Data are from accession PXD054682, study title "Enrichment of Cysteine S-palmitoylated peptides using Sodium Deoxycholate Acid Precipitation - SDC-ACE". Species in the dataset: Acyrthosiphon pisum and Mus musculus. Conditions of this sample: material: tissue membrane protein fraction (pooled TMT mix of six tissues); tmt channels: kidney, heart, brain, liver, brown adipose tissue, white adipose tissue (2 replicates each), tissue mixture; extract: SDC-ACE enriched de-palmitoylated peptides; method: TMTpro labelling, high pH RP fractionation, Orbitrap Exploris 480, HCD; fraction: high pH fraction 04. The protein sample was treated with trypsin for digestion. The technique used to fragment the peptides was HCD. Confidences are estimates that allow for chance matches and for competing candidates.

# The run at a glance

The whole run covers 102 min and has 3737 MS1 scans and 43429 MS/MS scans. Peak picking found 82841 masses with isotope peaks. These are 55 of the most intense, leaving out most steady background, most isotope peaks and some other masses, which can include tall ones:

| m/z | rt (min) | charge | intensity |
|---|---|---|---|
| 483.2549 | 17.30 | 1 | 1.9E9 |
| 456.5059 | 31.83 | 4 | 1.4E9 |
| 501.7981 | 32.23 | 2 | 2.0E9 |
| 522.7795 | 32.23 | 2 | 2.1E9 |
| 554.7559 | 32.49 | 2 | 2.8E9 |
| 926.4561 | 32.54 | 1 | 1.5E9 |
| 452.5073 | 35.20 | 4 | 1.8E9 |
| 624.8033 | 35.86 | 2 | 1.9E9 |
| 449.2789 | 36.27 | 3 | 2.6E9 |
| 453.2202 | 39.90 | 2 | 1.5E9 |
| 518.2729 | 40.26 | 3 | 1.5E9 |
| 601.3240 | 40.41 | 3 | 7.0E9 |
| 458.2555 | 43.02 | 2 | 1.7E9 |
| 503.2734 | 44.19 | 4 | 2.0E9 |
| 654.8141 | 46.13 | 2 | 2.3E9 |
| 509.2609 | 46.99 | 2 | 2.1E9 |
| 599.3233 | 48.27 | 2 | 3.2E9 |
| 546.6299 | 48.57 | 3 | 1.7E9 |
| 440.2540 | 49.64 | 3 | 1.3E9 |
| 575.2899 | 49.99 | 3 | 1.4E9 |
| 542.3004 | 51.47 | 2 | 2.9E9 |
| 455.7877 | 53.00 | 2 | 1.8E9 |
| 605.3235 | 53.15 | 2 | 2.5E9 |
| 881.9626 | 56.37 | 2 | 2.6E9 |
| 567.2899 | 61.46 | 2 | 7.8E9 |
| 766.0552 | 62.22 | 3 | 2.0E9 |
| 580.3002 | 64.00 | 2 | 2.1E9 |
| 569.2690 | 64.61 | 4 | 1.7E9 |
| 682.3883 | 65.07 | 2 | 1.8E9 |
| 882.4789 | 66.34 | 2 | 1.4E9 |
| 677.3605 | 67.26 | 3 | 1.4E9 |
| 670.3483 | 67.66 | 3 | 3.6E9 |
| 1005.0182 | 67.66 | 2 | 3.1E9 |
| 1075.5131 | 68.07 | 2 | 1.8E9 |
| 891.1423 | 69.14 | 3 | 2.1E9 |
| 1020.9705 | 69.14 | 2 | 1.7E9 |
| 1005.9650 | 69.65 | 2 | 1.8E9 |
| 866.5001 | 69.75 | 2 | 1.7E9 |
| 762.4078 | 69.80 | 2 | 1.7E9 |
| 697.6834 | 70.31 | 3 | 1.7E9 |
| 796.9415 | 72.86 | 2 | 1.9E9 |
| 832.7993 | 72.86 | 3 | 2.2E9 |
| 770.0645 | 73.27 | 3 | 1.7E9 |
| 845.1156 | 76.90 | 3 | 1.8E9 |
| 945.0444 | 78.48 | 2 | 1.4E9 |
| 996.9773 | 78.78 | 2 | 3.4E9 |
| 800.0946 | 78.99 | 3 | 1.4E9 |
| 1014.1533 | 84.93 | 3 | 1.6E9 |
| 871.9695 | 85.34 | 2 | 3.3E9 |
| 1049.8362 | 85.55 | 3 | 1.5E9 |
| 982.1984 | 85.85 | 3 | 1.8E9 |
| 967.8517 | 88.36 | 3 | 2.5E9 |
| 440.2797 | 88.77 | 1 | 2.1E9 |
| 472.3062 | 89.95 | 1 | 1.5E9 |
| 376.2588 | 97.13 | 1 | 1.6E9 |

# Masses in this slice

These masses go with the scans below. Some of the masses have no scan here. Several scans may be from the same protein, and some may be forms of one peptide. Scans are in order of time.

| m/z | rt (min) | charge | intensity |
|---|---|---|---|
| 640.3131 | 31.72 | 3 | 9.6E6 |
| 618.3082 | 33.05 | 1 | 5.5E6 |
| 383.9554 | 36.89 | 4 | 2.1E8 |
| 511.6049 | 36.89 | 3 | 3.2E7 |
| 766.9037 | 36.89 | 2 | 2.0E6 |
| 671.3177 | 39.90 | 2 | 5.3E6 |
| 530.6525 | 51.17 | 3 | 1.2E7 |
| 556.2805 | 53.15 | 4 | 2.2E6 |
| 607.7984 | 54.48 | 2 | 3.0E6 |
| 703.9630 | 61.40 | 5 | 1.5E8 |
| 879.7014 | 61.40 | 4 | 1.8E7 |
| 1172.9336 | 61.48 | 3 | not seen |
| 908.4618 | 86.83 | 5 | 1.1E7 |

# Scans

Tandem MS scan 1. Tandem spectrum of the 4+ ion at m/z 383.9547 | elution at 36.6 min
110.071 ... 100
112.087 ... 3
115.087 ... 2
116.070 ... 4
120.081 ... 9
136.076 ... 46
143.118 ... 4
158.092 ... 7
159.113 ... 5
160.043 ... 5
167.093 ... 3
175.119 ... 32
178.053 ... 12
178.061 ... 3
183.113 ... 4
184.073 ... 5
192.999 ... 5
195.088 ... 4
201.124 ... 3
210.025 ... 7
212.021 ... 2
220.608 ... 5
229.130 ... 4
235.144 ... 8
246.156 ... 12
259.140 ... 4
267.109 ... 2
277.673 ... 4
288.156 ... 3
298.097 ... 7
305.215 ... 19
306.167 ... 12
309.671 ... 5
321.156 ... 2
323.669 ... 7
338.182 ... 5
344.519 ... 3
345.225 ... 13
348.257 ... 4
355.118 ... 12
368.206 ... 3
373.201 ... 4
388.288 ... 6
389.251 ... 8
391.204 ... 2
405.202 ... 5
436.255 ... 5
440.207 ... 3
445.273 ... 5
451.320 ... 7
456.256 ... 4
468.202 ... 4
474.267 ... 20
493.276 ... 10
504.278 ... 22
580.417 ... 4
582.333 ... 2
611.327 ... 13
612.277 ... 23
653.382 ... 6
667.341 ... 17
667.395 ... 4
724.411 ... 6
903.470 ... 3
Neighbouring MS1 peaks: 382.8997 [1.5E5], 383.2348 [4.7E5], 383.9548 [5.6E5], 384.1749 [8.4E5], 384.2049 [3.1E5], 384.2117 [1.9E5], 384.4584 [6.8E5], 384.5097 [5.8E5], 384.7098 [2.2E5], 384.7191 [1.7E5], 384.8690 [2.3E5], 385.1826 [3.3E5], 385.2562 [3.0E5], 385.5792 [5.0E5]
Annotation: 175.119 = y1, 246.156 = y2, 345.225 = y3, 474.267 = y4, 611.327 = y5, 306.167 = y5 2+, 724.411 = y6, 323.669 = b3 2+, 405.202 = b4 2+, 158.092 = y1-NH3, 229.130 = y2-NH3, 456.256 = y4-H2O, 445.273 = b2-CH4SO, 582.333 = b3-CH4SO, 167.093 = int. GH-CO, 195.088 = int. GH, 267.109 = int. HE, 110.071 = immonium H, 112.087 = immonium R-NH3, 136.076 = immonium Y, 305.215 = tag ion
Leading candidate: [TMTpro]-M[Oxidation]GHYLHEVAR
How sure: favoured, 75%
Competing matches: [TMTpro]-MGH[Oxidation]YLHEVAR (outside chance, 25%)
From: Albumin (Alb, P07724)

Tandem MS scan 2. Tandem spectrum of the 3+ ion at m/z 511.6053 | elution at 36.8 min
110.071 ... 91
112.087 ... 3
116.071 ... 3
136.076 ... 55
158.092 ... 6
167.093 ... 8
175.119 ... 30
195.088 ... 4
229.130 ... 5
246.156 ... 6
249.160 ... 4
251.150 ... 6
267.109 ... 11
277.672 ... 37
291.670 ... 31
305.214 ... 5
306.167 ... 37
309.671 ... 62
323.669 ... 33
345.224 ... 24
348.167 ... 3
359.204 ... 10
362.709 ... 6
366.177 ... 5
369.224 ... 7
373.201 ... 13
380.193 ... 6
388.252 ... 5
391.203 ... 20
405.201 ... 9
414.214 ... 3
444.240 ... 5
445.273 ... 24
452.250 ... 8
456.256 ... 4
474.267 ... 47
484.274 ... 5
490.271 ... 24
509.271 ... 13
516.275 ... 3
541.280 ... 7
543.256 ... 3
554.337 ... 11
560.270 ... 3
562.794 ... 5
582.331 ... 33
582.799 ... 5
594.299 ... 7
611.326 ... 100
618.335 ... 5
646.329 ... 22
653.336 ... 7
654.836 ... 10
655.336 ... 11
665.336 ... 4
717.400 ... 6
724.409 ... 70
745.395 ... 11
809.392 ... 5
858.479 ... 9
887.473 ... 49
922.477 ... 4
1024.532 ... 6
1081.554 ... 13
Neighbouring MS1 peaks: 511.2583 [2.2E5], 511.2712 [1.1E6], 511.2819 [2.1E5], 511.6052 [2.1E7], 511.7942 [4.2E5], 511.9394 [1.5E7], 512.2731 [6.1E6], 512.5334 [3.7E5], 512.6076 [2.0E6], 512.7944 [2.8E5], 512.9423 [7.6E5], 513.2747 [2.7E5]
Annotation: 175.119 = y1, 246.156 = y2, 345.224 = y3, 474.267 = y4, 611.326 = y5, 306.167 = y5 2+, 724.409 = y6, 362.709 = y6 2+, 887.473 = y7, 444.240 = y7 2+, 1024.532 = y8, 1081.554 = y9, 541.280 = y9 2+, 452.250 = b1, 509.271 = b2, 646.329 = b3, 323.669 = b3 2+, 809.392 = b4, 405.201 = b4 2+, 922.477 = b5, 158.092 = y1-NH3, 229.130 = y2-NH3, 456.256 = y4-H2O, 594.299 = y5-NH3, 445.273 = b2-CH4SO, 582.331 = b3-CH4SO, 745.395 = b4-CH4SO, 858.479 = b5-CH4SO, 618.335 = a3, 490.271 = parent-CH4SO 3+, 167.093 = int. GH-CO, 195.088 = int. GH, 251.150 = int. LH, 267.109 = int. HE, 348.167 = int. HEV-H2O, 366.177 = int. HEV, 380.193 = int. LHE, 414.214 = int. HYL, 543.256 = int. YLHE, 110.071 = immonium H, 112.087 = immonium R-NH3, 136.076 = immonium Y, 305.214 = tag ion
Leading candidate: [TMTpro]-M[Oxidation]GHYLHEVAR
How sure: secure, 99%
Competing matches: none
From: Albumin (Alb, P07724)

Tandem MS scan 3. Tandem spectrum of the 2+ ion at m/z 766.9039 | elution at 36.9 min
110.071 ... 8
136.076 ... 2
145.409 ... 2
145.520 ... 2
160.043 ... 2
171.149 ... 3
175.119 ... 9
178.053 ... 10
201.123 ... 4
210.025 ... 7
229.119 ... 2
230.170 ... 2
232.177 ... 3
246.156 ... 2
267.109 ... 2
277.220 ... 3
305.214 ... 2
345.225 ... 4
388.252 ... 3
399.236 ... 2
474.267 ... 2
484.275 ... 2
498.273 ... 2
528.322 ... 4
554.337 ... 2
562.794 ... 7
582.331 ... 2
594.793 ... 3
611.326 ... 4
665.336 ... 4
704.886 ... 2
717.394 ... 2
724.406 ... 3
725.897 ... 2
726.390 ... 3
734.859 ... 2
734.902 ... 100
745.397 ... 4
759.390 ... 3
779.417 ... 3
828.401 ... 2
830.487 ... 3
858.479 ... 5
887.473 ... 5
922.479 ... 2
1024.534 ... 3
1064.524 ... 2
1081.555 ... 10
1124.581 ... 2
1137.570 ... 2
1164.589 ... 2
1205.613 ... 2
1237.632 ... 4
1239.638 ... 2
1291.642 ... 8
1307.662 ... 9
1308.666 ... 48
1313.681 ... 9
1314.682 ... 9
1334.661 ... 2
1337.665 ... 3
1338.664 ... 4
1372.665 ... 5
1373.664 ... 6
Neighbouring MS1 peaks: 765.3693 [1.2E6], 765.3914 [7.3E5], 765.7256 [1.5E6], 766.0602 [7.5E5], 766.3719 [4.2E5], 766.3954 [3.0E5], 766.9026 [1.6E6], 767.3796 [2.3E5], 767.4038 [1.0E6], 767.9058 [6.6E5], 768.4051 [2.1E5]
Same neutral mass as scan 2, at another charge and at about the same time. Shared peaks include that scan's y2, y3, y4, y5, y6, y7, y8 and y9.
Annotation: 175.119 = y1, 246.156 = y2, 345.225 = y3, 474.267 = y4, 611.326 = y5, 724.406 = y6, 887.473 = y7, 1024.534 = y8, 1081.555 = y9, 922.479 = b5, 594.793 = b7 2+, 1064.524 = y9-NH3, 582.331 = b3-CH4SO, 745.397 = b4-CH4SO, 858.479 = b5-CH4SO, 1124.581 = b7-CH4SO, 734.902 = parent-CH4SO 2+, 110.071 = immonium H, 136.076 = immonium Y, 305.214 = tag ion
Leading candidate: [TMTpro]-M[Oxidation]GHYLHEVAR
How sure: secure, 99%
Competing matches: none
From: Albumin (Alb, P07724)

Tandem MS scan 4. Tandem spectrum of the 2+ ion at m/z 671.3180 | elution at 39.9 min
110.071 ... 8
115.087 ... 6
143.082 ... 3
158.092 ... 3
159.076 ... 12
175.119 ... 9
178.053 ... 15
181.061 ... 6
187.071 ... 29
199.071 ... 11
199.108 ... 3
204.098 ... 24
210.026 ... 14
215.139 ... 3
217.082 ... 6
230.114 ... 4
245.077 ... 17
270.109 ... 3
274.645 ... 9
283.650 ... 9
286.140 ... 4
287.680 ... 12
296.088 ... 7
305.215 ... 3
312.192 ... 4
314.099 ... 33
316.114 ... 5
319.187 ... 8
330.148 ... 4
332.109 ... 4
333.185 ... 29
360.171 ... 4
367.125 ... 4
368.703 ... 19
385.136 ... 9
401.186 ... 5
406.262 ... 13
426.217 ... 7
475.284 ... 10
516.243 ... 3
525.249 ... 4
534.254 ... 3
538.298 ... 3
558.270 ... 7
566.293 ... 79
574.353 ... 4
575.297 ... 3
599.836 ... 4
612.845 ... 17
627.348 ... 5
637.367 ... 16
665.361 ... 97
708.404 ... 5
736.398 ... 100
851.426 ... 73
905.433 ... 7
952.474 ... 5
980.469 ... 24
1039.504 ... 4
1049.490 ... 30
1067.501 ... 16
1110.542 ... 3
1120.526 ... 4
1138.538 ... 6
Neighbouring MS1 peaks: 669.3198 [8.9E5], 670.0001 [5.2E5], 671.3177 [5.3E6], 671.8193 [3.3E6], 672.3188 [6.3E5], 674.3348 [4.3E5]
Annotation: 204.098 = y2, 406.262 = b1, 566.293 = b2, 665.361 = b3, 736.398 = b4, 851.426 = b5, 980.469 = b6, 1067.501 = b7, 1138.538 = b8, 187.071 = y2-NH3, 1049.490 = b7-H2O, 1120.526 = b8-H2O, 538.298 = a2, 637.367 = a3, 708.404 = a4, 952.474 = a6, 1039.504 = a7, 1110.542 = a8, 115.087 = int. AA-CO, 143.082 = int. AA, 159.076 = int. SA, 199.071 = int. ES-H2O, 217.082 = int. ES, 230.114 = int. SAA, 245.077 = int. DE, 286.140 = int. VAD, 314.099 = int. DES-H2O, 316.114 = int. ADE, 332.109 = int. DES, 305.215 = tag ion
Leading candidate: [TMTpro]-TC[Carbamidomethyl]VADESAAN
How sure: secure, 99%
Competing matches: none
From: Albumin (Alb, P07724)

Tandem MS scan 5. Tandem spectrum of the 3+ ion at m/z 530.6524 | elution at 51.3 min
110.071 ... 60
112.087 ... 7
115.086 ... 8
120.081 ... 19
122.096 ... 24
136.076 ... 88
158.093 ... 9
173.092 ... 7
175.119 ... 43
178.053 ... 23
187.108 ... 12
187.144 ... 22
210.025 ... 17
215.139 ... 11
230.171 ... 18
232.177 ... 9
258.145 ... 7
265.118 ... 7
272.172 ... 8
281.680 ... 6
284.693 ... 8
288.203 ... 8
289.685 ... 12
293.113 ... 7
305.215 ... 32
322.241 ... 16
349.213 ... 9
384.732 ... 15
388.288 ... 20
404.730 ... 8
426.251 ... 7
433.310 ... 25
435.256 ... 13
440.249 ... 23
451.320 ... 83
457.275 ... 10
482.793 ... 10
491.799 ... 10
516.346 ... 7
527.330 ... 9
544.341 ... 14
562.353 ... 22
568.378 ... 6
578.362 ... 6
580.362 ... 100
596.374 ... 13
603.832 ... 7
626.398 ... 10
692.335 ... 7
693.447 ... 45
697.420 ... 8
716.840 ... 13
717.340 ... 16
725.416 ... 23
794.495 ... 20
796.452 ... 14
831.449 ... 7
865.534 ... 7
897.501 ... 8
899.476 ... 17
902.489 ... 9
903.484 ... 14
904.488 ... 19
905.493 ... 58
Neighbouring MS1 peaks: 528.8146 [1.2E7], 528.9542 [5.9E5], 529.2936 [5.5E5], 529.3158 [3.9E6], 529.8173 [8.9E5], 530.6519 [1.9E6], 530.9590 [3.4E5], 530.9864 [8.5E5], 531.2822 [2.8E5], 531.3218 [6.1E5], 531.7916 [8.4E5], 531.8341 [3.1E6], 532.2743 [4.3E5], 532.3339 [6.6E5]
Annotation: 451.320 = y1, 580.362 = y2, 693.447 = y3, 794.495 = y4, 865.534 = y5, 433.310 = b1, 596.374 = b2, 725.416 = b3, 796.452 = b4, 897.501 = b5, 562.353 = y2-H2O, 281.680 = y2-H2O 2+, 578.362 = b2-H2O, 289.685 = b2-H2O 2+, 440.249 = b5-H2O 2+, 568.378 = a2, 697.420 = a3, 173.092 = int. AT, 187.144 = int. TL-CO, 215.139 = int. TL, 265.118 = int. YE-CO, 293.113 = int. YE, 136.076 = immonium Y, 305.215 = tag ion
Leading candidate: [TMTpro]-KYEATLEK[TMTpro]
How sure: uncertain, 55%
Competing matches: K[TMTpro]YEATLEK[TMTpro] (uncertain, 40%)
From: Albumin (Alb, P07724)

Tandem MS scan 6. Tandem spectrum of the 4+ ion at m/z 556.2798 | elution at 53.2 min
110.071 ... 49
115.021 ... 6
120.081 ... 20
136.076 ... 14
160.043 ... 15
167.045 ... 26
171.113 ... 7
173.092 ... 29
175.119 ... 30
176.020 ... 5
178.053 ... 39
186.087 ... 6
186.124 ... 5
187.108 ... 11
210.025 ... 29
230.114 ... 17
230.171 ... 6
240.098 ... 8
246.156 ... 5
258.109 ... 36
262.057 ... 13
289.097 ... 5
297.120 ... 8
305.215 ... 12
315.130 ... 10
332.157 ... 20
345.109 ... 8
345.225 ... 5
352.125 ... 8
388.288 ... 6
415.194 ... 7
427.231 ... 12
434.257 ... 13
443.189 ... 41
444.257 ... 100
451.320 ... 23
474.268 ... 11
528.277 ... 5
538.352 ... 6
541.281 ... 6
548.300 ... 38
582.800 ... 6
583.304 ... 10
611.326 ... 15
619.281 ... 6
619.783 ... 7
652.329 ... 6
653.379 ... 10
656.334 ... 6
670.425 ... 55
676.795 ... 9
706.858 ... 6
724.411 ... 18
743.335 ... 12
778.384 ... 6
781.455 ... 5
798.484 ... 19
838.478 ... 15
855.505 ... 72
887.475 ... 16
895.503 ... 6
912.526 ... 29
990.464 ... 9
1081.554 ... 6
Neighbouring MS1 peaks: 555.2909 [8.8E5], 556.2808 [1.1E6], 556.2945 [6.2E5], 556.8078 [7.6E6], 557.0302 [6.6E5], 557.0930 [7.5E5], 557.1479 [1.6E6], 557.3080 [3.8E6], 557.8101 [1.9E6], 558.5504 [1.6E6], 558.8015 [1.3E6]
Against scan 2, this peptide measures about 689.30 Da heavier. Shared peaks include scan 2's y2, y3, y4, y5, y6, y7, y9 and y9 2+.
Annotation: 175.119 = y1, 246.156 = y2, 345.225 = y3, 474.268 = y4, 611.326 = y5, 724.411 = y6, 887.475 = y7, 1081.554 = y9, 541.281 = y9 2+, 434.257 = b1, 548.300 = b2, 110.071 = immonium H, 120.081 = immonium F, 136.076 = immonium Y, 305.215 = tag ion
Leading candidate: [TMTpro]-ENPTTFM[Oxidation]GHYLHEVAR
How sure: secure, 99%
Competing matches: none
From: Albumin (Alb, P07724)

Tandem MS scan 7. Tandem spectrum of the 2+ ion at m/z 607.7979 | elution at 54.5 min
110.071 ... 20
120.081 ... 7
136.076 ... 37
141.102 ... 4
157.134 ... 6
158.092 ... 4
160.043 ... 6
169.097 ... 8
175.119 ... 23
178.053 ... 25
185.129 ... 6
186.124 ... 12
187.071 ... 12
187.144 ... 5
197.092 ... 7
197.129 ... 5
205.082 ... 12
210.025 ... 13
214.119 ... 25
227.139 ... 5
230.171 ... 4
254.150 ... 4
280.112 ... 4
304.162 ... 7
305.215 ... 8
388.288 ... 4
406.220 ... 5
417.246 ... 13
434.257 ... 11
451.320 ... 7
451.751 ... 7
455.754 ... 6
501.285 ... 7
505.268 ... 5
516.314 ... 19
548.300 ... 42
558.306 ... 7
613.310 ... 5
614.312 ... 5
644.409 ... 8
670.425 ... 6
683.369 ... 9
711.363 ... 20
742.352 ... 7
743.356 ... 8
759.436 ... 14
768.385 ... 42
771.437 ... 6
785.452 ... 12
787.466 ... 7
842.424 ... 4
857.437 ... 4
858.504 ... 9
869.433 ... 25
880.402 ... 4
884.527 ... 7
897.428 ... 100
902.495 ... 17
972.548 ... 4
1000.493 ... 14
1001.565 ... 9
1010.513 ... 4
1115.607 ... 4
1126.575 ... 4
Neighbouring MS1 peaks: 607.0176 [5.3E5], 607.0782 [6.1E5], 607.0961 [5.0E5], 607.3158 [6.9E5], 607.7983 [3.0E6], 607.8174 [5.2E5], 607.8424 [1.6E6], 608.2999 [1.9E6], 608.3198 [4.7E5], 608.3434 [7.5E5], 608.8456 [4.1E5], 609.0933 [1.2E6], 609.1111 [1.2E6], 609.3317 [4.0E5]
Annotation: 205.082 = y2, 434.257 = b1, 548.300 = b2, 711.363 = b3, 768.385 = b4, 897.428 = b5, 1010.513 = b6, 187.071 = y2-H2O, 880.402 = b5-NH3, 683.369 = a3, 869.433 = a5, 136.076 = immonium Y, 305.215 = tag ion
Leading candidate: [TMTpro]-ENYGELAD
How sure: secure, 98%
Competing matches: none
From: Albumin (Alb, P07724)

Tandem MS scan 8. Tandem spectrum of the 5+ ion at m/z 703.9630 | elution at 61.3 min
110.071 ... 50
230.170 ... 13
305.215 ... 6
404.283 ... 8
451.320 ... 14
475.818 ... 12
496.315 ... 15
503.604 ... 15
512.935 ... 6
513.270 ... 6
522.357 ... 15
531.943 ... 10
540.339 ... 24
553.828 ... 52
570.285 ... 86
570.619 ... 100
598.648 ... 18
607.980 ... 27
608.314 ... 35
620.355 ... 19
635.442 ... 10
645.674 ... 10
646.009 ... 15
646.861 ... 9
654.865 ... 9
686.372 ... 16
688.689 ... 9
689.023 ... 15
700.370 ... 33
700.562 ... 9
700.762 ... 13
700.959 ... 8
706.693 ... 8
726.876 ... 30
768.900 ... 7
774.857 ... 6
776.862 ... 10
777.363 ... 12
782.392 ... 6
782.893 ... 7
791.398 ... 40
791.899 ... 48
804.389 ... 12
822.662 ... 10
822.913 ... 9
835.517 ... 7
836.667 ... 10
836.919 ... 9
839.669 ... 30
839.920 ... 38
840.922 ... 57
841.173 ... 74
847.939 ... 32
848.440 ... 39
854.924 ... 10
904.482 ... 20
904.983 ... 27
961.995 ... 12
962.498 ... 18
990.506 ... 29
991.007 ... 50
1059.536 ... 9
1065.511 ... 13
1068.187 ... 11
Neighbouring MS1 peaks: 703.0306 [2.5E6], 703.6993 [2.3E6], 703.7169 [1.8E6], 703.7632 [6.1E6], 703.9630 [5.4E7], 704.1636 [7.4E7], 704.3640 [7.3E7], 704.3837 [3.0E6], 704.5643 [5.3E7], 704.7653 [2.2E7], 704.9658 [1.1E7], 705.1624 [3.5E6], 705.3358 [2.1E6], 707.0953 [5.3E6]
Annotation: 451.320 = y1, 522.357 = y2, 635.442 = y3, 835.517 = y5, 496.315 = y6 2+, 553.828 = y7 2+, 646.861 = y9 2+, 726.876 = y10 2+, 791.398 = y11 2+, 847.939 = y12 2+, 904.482 = y13 2+, 961.995 = y14 2+, 990.506 = y15 2+, 404.283 = b1, 475.818 = b3 2+, 540.339 = b4 2+, 620.355 = b5 2+, 700.370 = b6 2+, 768.900 = b7 2+, 512.935 = b7 3+, 531.943 = b8 3+, 854.924 = b9 2+, 570.285 = b9 3+, 607.980 = b10 3+, 645.674 = b11 3+, 688.689 = b12 3+, 782.392 = y11-H2O 2+, 700.562 = parent-NH3 5+, 110.071 = immonium H, 305.215 = tag ion, 513.270 = b7 3+ isotope, 570.619 = b9 3+ isotope, 608.314 = b10 3+ isotope, 646.009 = b11 3+ isotope, 689.023 = b12 3+ isotope, 700.762 = parent-NH3 5+ isotope, 700.959 = parent-NH3 5+ 2nd isotope, 782.893 = y11-H2O 2+ isotope, 791.899 = y11 2+ isotope, 848.440 = y12 2+ isotope, 904.983 = y13 2+ isotope, 962.498 = y14 2+ isotope, 991.007 = y15 2+ isotope
Leading candidate: [TMTpro]-VNK[TMTpro]EC[Carbamidomethyl]C[Carbamidomethyl]HGDLLEC[Carbamidomethyl]ADDRAELAK[TMTpro]
How sure: secure, 99%
Competing matches: none
From: Albumin (Alb, P07724)

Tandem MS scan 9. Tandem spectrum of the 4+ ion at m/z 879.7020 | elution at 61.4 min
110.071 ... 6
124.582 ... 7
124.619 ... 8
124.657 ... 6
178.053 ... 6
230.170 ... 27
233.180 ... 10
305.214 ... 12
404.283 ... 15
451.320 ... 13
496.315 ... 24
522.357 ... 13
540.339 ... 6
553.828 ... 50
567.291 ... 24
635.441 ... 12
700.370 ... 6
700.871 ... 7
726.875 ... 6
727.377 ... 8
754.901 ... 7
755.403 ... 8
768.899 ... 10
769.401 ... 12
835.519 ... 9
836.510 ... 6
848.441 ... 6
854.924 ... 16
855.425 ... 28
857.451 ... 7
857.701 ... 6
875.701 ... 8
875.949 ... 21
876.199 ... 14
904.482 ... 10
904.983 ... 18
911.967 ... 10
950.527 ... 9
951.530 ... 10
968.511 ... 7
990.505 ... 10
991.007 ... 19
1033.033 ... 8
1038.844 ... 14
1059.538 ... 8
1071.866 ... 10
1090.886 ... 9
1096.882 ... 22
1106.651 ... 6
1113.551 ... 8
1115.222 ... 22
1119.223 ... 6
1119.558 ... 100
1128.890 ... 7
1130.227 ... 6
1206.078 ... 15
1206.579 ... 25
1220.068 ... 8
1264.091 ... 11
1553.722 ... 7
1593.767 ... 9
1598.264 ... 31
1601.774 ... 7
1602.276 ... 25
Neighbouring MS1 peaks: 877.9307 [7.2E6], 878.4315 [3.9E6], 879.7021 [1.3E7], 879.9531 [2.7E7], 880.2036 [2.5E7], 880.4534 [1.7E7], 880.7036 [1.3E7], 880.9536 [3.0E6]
Same neutral mass as scan 8, at another charge and at about the same time. The peaks in common include scan 8's y2, y3, y5, y6 2+, y7 2+, y10 2+, y13 2+ and y15 2+.
Annotation: 451.320 = y1, 522.357 = y2, 635.441 = y3, 835.519 = y5, 496.315 = y6 2+, 1106.651 = y7, 553.828 = y7 2+, 726.875 = y10 2+, 904.482 = y13 2+, 990.505 = y15 2+, 404.283 = b1, 540.339 = b4 2+, 700.370 = b6 2+, 768.899 = b7 2+, 854.924 = b9 2+, 110.071 = immonium H, 305.214 = tag ion, 700.871 = b6 2+ isotope, 727.377 = y10 2+ isotope, 769.401 = b7 2+ isotope, 855.425 = b9 2+ isotope, 904.983 = y13 2+ isotope, 991.007 = y15 2+ isotope
Leading candidate: [TMTpro]-VNK[TMTpro]EC[Carbamidomethyl]C[Carbamidomethyl]HGDLLEC[Carbamidomethyl]ADDRAELAK[TMTpro]
How sure: secure, 99%
Competing matches: none
From: Albumin (Alb, P07724)

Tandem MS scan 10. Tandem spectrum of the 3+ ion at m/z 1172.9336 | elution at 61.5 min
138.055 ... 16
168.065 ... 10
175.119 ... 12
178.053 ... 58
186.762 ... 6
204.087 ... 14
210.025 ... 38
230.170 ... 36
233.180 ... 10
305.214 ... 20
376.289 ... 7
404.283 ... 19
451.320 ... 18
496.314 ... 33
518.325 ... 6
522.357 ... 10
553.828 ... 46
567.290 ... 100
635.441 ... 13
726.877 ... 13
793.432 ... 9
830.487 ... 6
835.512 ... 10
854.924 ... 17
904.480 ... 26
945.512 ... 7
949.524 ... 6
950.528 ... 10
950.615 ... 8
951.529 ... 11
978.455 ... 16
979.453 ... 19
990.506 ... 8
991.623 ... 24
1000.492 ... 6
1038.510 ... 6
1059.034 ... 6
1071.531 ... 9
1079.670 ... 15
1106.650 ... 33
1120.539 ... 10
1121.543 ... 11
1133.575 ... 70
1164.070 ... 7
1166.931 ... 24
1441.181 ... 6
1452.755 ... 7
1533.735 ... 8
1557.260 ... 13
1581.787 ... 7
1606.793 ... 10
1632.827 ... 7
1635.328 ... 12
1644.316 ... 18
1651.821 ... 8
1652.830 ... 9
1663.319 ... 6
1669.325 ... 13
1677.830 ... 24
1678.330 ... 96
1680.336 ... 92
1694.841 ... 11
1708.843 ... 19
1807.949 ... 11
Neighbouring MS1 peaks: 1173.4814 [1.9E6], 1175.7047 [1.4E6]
Annotation: 451.320 = y1, 522.357 = y2, 635.441 = y3, 991.623 = y6, 496.314 = y6 2+, 1106.650 = y7, 553.828 = y7 2+, 1452.755 = y10, 726.877 = y10 2+, 1581.787 = y11, 1807.949 = y13, 904.480 = y13 2+, 990.506 = y15 2+, 1059.034 = y16 2+, 404.283 = b1, 518.325 = b2, 1079.670 = b4, 1708.843 = b9, 854.924 = b9 2+, 1441.181 = b19 2+, 1677.830 = y12-NH3, 376.289 = a1, 1166.931 = parent-NH3 3+, 305.214 = tag ion
Leading candidate: [TMTpro]-VNK[TMTpro]EC[Carbamidomethyl]C[Carbamidomethyl]HGDLLEC[Carbamidomethyl]ADDRAELAK[TMTpro] as its M+1 isotope
How sure: secure, 99%
Competing matches: none
From: Albumin (Alb, P07724)

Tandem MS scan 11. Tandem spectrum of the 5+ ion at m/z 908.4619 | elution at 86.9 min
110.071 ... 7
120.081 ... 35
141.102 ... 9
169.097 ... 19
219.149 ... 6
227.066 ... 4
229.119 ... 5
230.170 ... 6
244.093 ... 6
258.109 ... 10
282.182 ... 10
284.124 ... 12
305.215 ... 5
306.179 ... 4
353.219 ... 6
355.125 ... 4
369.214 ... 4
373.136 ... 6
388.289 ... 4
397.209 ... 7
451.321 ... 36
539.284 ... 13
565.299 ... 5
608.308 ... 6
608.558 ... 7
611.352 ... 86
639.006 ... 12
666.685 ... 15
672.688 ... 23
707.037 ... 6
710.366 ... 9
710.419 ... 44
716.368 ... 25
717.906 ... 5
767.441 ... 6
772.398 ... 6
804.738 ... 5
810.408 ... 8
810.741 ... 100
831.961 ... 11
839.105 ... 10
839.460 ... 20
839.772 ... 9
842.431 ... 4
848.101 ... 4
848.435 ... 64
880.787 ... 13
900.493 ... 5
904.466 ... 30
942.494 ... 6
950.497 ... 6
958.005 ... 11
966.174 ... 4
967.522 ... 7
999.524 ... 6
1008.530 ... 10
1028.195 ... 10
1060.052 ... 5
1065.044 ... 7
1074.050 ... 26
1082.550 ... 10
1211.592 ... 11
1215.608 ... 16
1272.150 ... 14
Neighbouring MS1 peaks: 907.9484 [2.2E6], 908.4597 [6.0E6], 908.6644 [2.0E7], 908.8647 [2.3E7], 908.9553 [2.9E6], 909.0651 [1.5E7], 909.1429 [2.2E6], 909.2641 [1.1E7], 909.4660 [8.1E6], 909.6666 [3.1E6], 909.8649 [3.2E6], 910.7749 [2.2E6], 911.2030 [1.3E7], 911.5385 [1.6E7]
Annotation: 451.321 = y1, 611.352 = y2, 306.179 = y2 2+, 710.419 = y3, 839.460 = y4, 967.522 = y5, 1082.550 = y6, 1211.592 = y7, 717.906 = b7 2+, 767.441 = b8 2+, 831.961 = b9 2+, 900.493 = b10 2+, 958.005 = b11 2+, 639.006 = b11 3+, 1008.530 = b12 2+, 672.688 = b12 3+, 1074.050 = b13 2+, 716.368 = b13 3+, 772.398 = b15 3+, 1215.608 = b16 2+, 810.741 = b16 3+, 1272.150 = b17 2+, 848.435 = b17 3+, 880.787 = b18 3+, 904.466 = b19 3+, 950.497 = y5-NH3, 999.524 = b12-H2O 2+, 1065.044 = b13-H2O 2+, 141.102 = int. PA-CO, 169.097 = int. PA, 229.119 = int. EV, 244.093 = int. DQ, 258.109 = int. QE, 282.182 = int. LPA, 284.124 = int. PAD, 353.219 = int. PAIA, 355.125 = int. EDQ-H2O, 373.136 = int. EDQ, 397.209 = int. PADL, 539.284 = int. PAIAAD, 565.299 = int. PADLPA, 110.071 = immonium H, 120.081 = immonium F, 305.215 = tag ion
Leading candidate: [TMTpro]-K[TMTpro]AHC[Carbamidomethyl]LSEVEHDTMPADLPAIAADFVEDQEVC[Carbamidomethyl]K[TMTpro]
How sure: secure, 99%
Competing matches: none
From: Albumin (Alb, P07724)

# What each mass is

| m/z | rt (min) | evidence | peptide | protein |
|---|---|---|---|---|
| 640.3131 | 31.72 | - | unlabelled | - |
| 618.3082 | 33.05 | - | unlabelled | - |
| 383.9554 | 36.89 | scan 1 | [TMTpro]-M[Oxidation]GHYLHEVAR (site uncertain) | Alb |
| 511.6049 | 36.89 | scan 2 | [TMTpro]-M[Oxidation]GHYLHEVAR | Alb |
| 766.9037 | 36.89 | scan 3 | [TMTpro]-M[Oxidation]GHYLHEVAR | Alb |
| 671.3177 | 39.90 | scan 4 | [TMTpro]-TC[Carbamidomethyl]VADESAAN | Alb |
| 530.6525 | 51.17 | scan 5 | [TMTpro]-KYEATLEK[TMTpro] (site uncertain) | Alb |
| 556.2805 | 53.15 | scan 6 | [TMTpro]-ENPTTFM[Oxidation]GHYLHEVAR | Alb |
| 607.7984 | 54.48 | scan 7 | [TMTpro]-ENYGELAD | Alb |
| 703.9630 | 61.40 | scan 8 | [TMTpro]-VNK[TMTpro]EC[Carbamidomethyl]C[Carbamidomethyl]HGDLLEC[Carbamidomethyl]ADDRAELAK[TMTpro] | Alb |
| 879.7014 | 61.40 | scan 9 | [TMTpro]-VNK[TMTpro]EC[Carbamidomethyl]C[Carbamidomethyl]HGDLLEC[Carbamidomethyl]ADDRAELAK[TMTpro] | Alb |
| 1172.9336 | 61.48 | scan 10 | [TMTpro]-VNK[TMTpro]EC[Carbamidomethyl]C[Carbamidomethyl]HGDLLEC[Carbamidomethyl]ADDRAELAK[TMTpro] as its M+1 isotope | Alb |
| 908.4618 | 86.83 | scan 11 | [TMTpro]-K[TMTpro]AHC[Carbamidomethyl]LSEVEHDTMPADLPAIAADFVEDQEVC[Carbamidomethyl]K[TMTpro] | Alb |

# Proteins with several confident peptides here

- Scans 1, 2, 3, 4, 5, 6, 7, 8, 9, 10 and 11: 7 peptides of Albumin (Alb, P07724). These scans cover residues 76-85, 106-113, 153-168, 265-286, 310-341 and 376-383 of its 608 residues.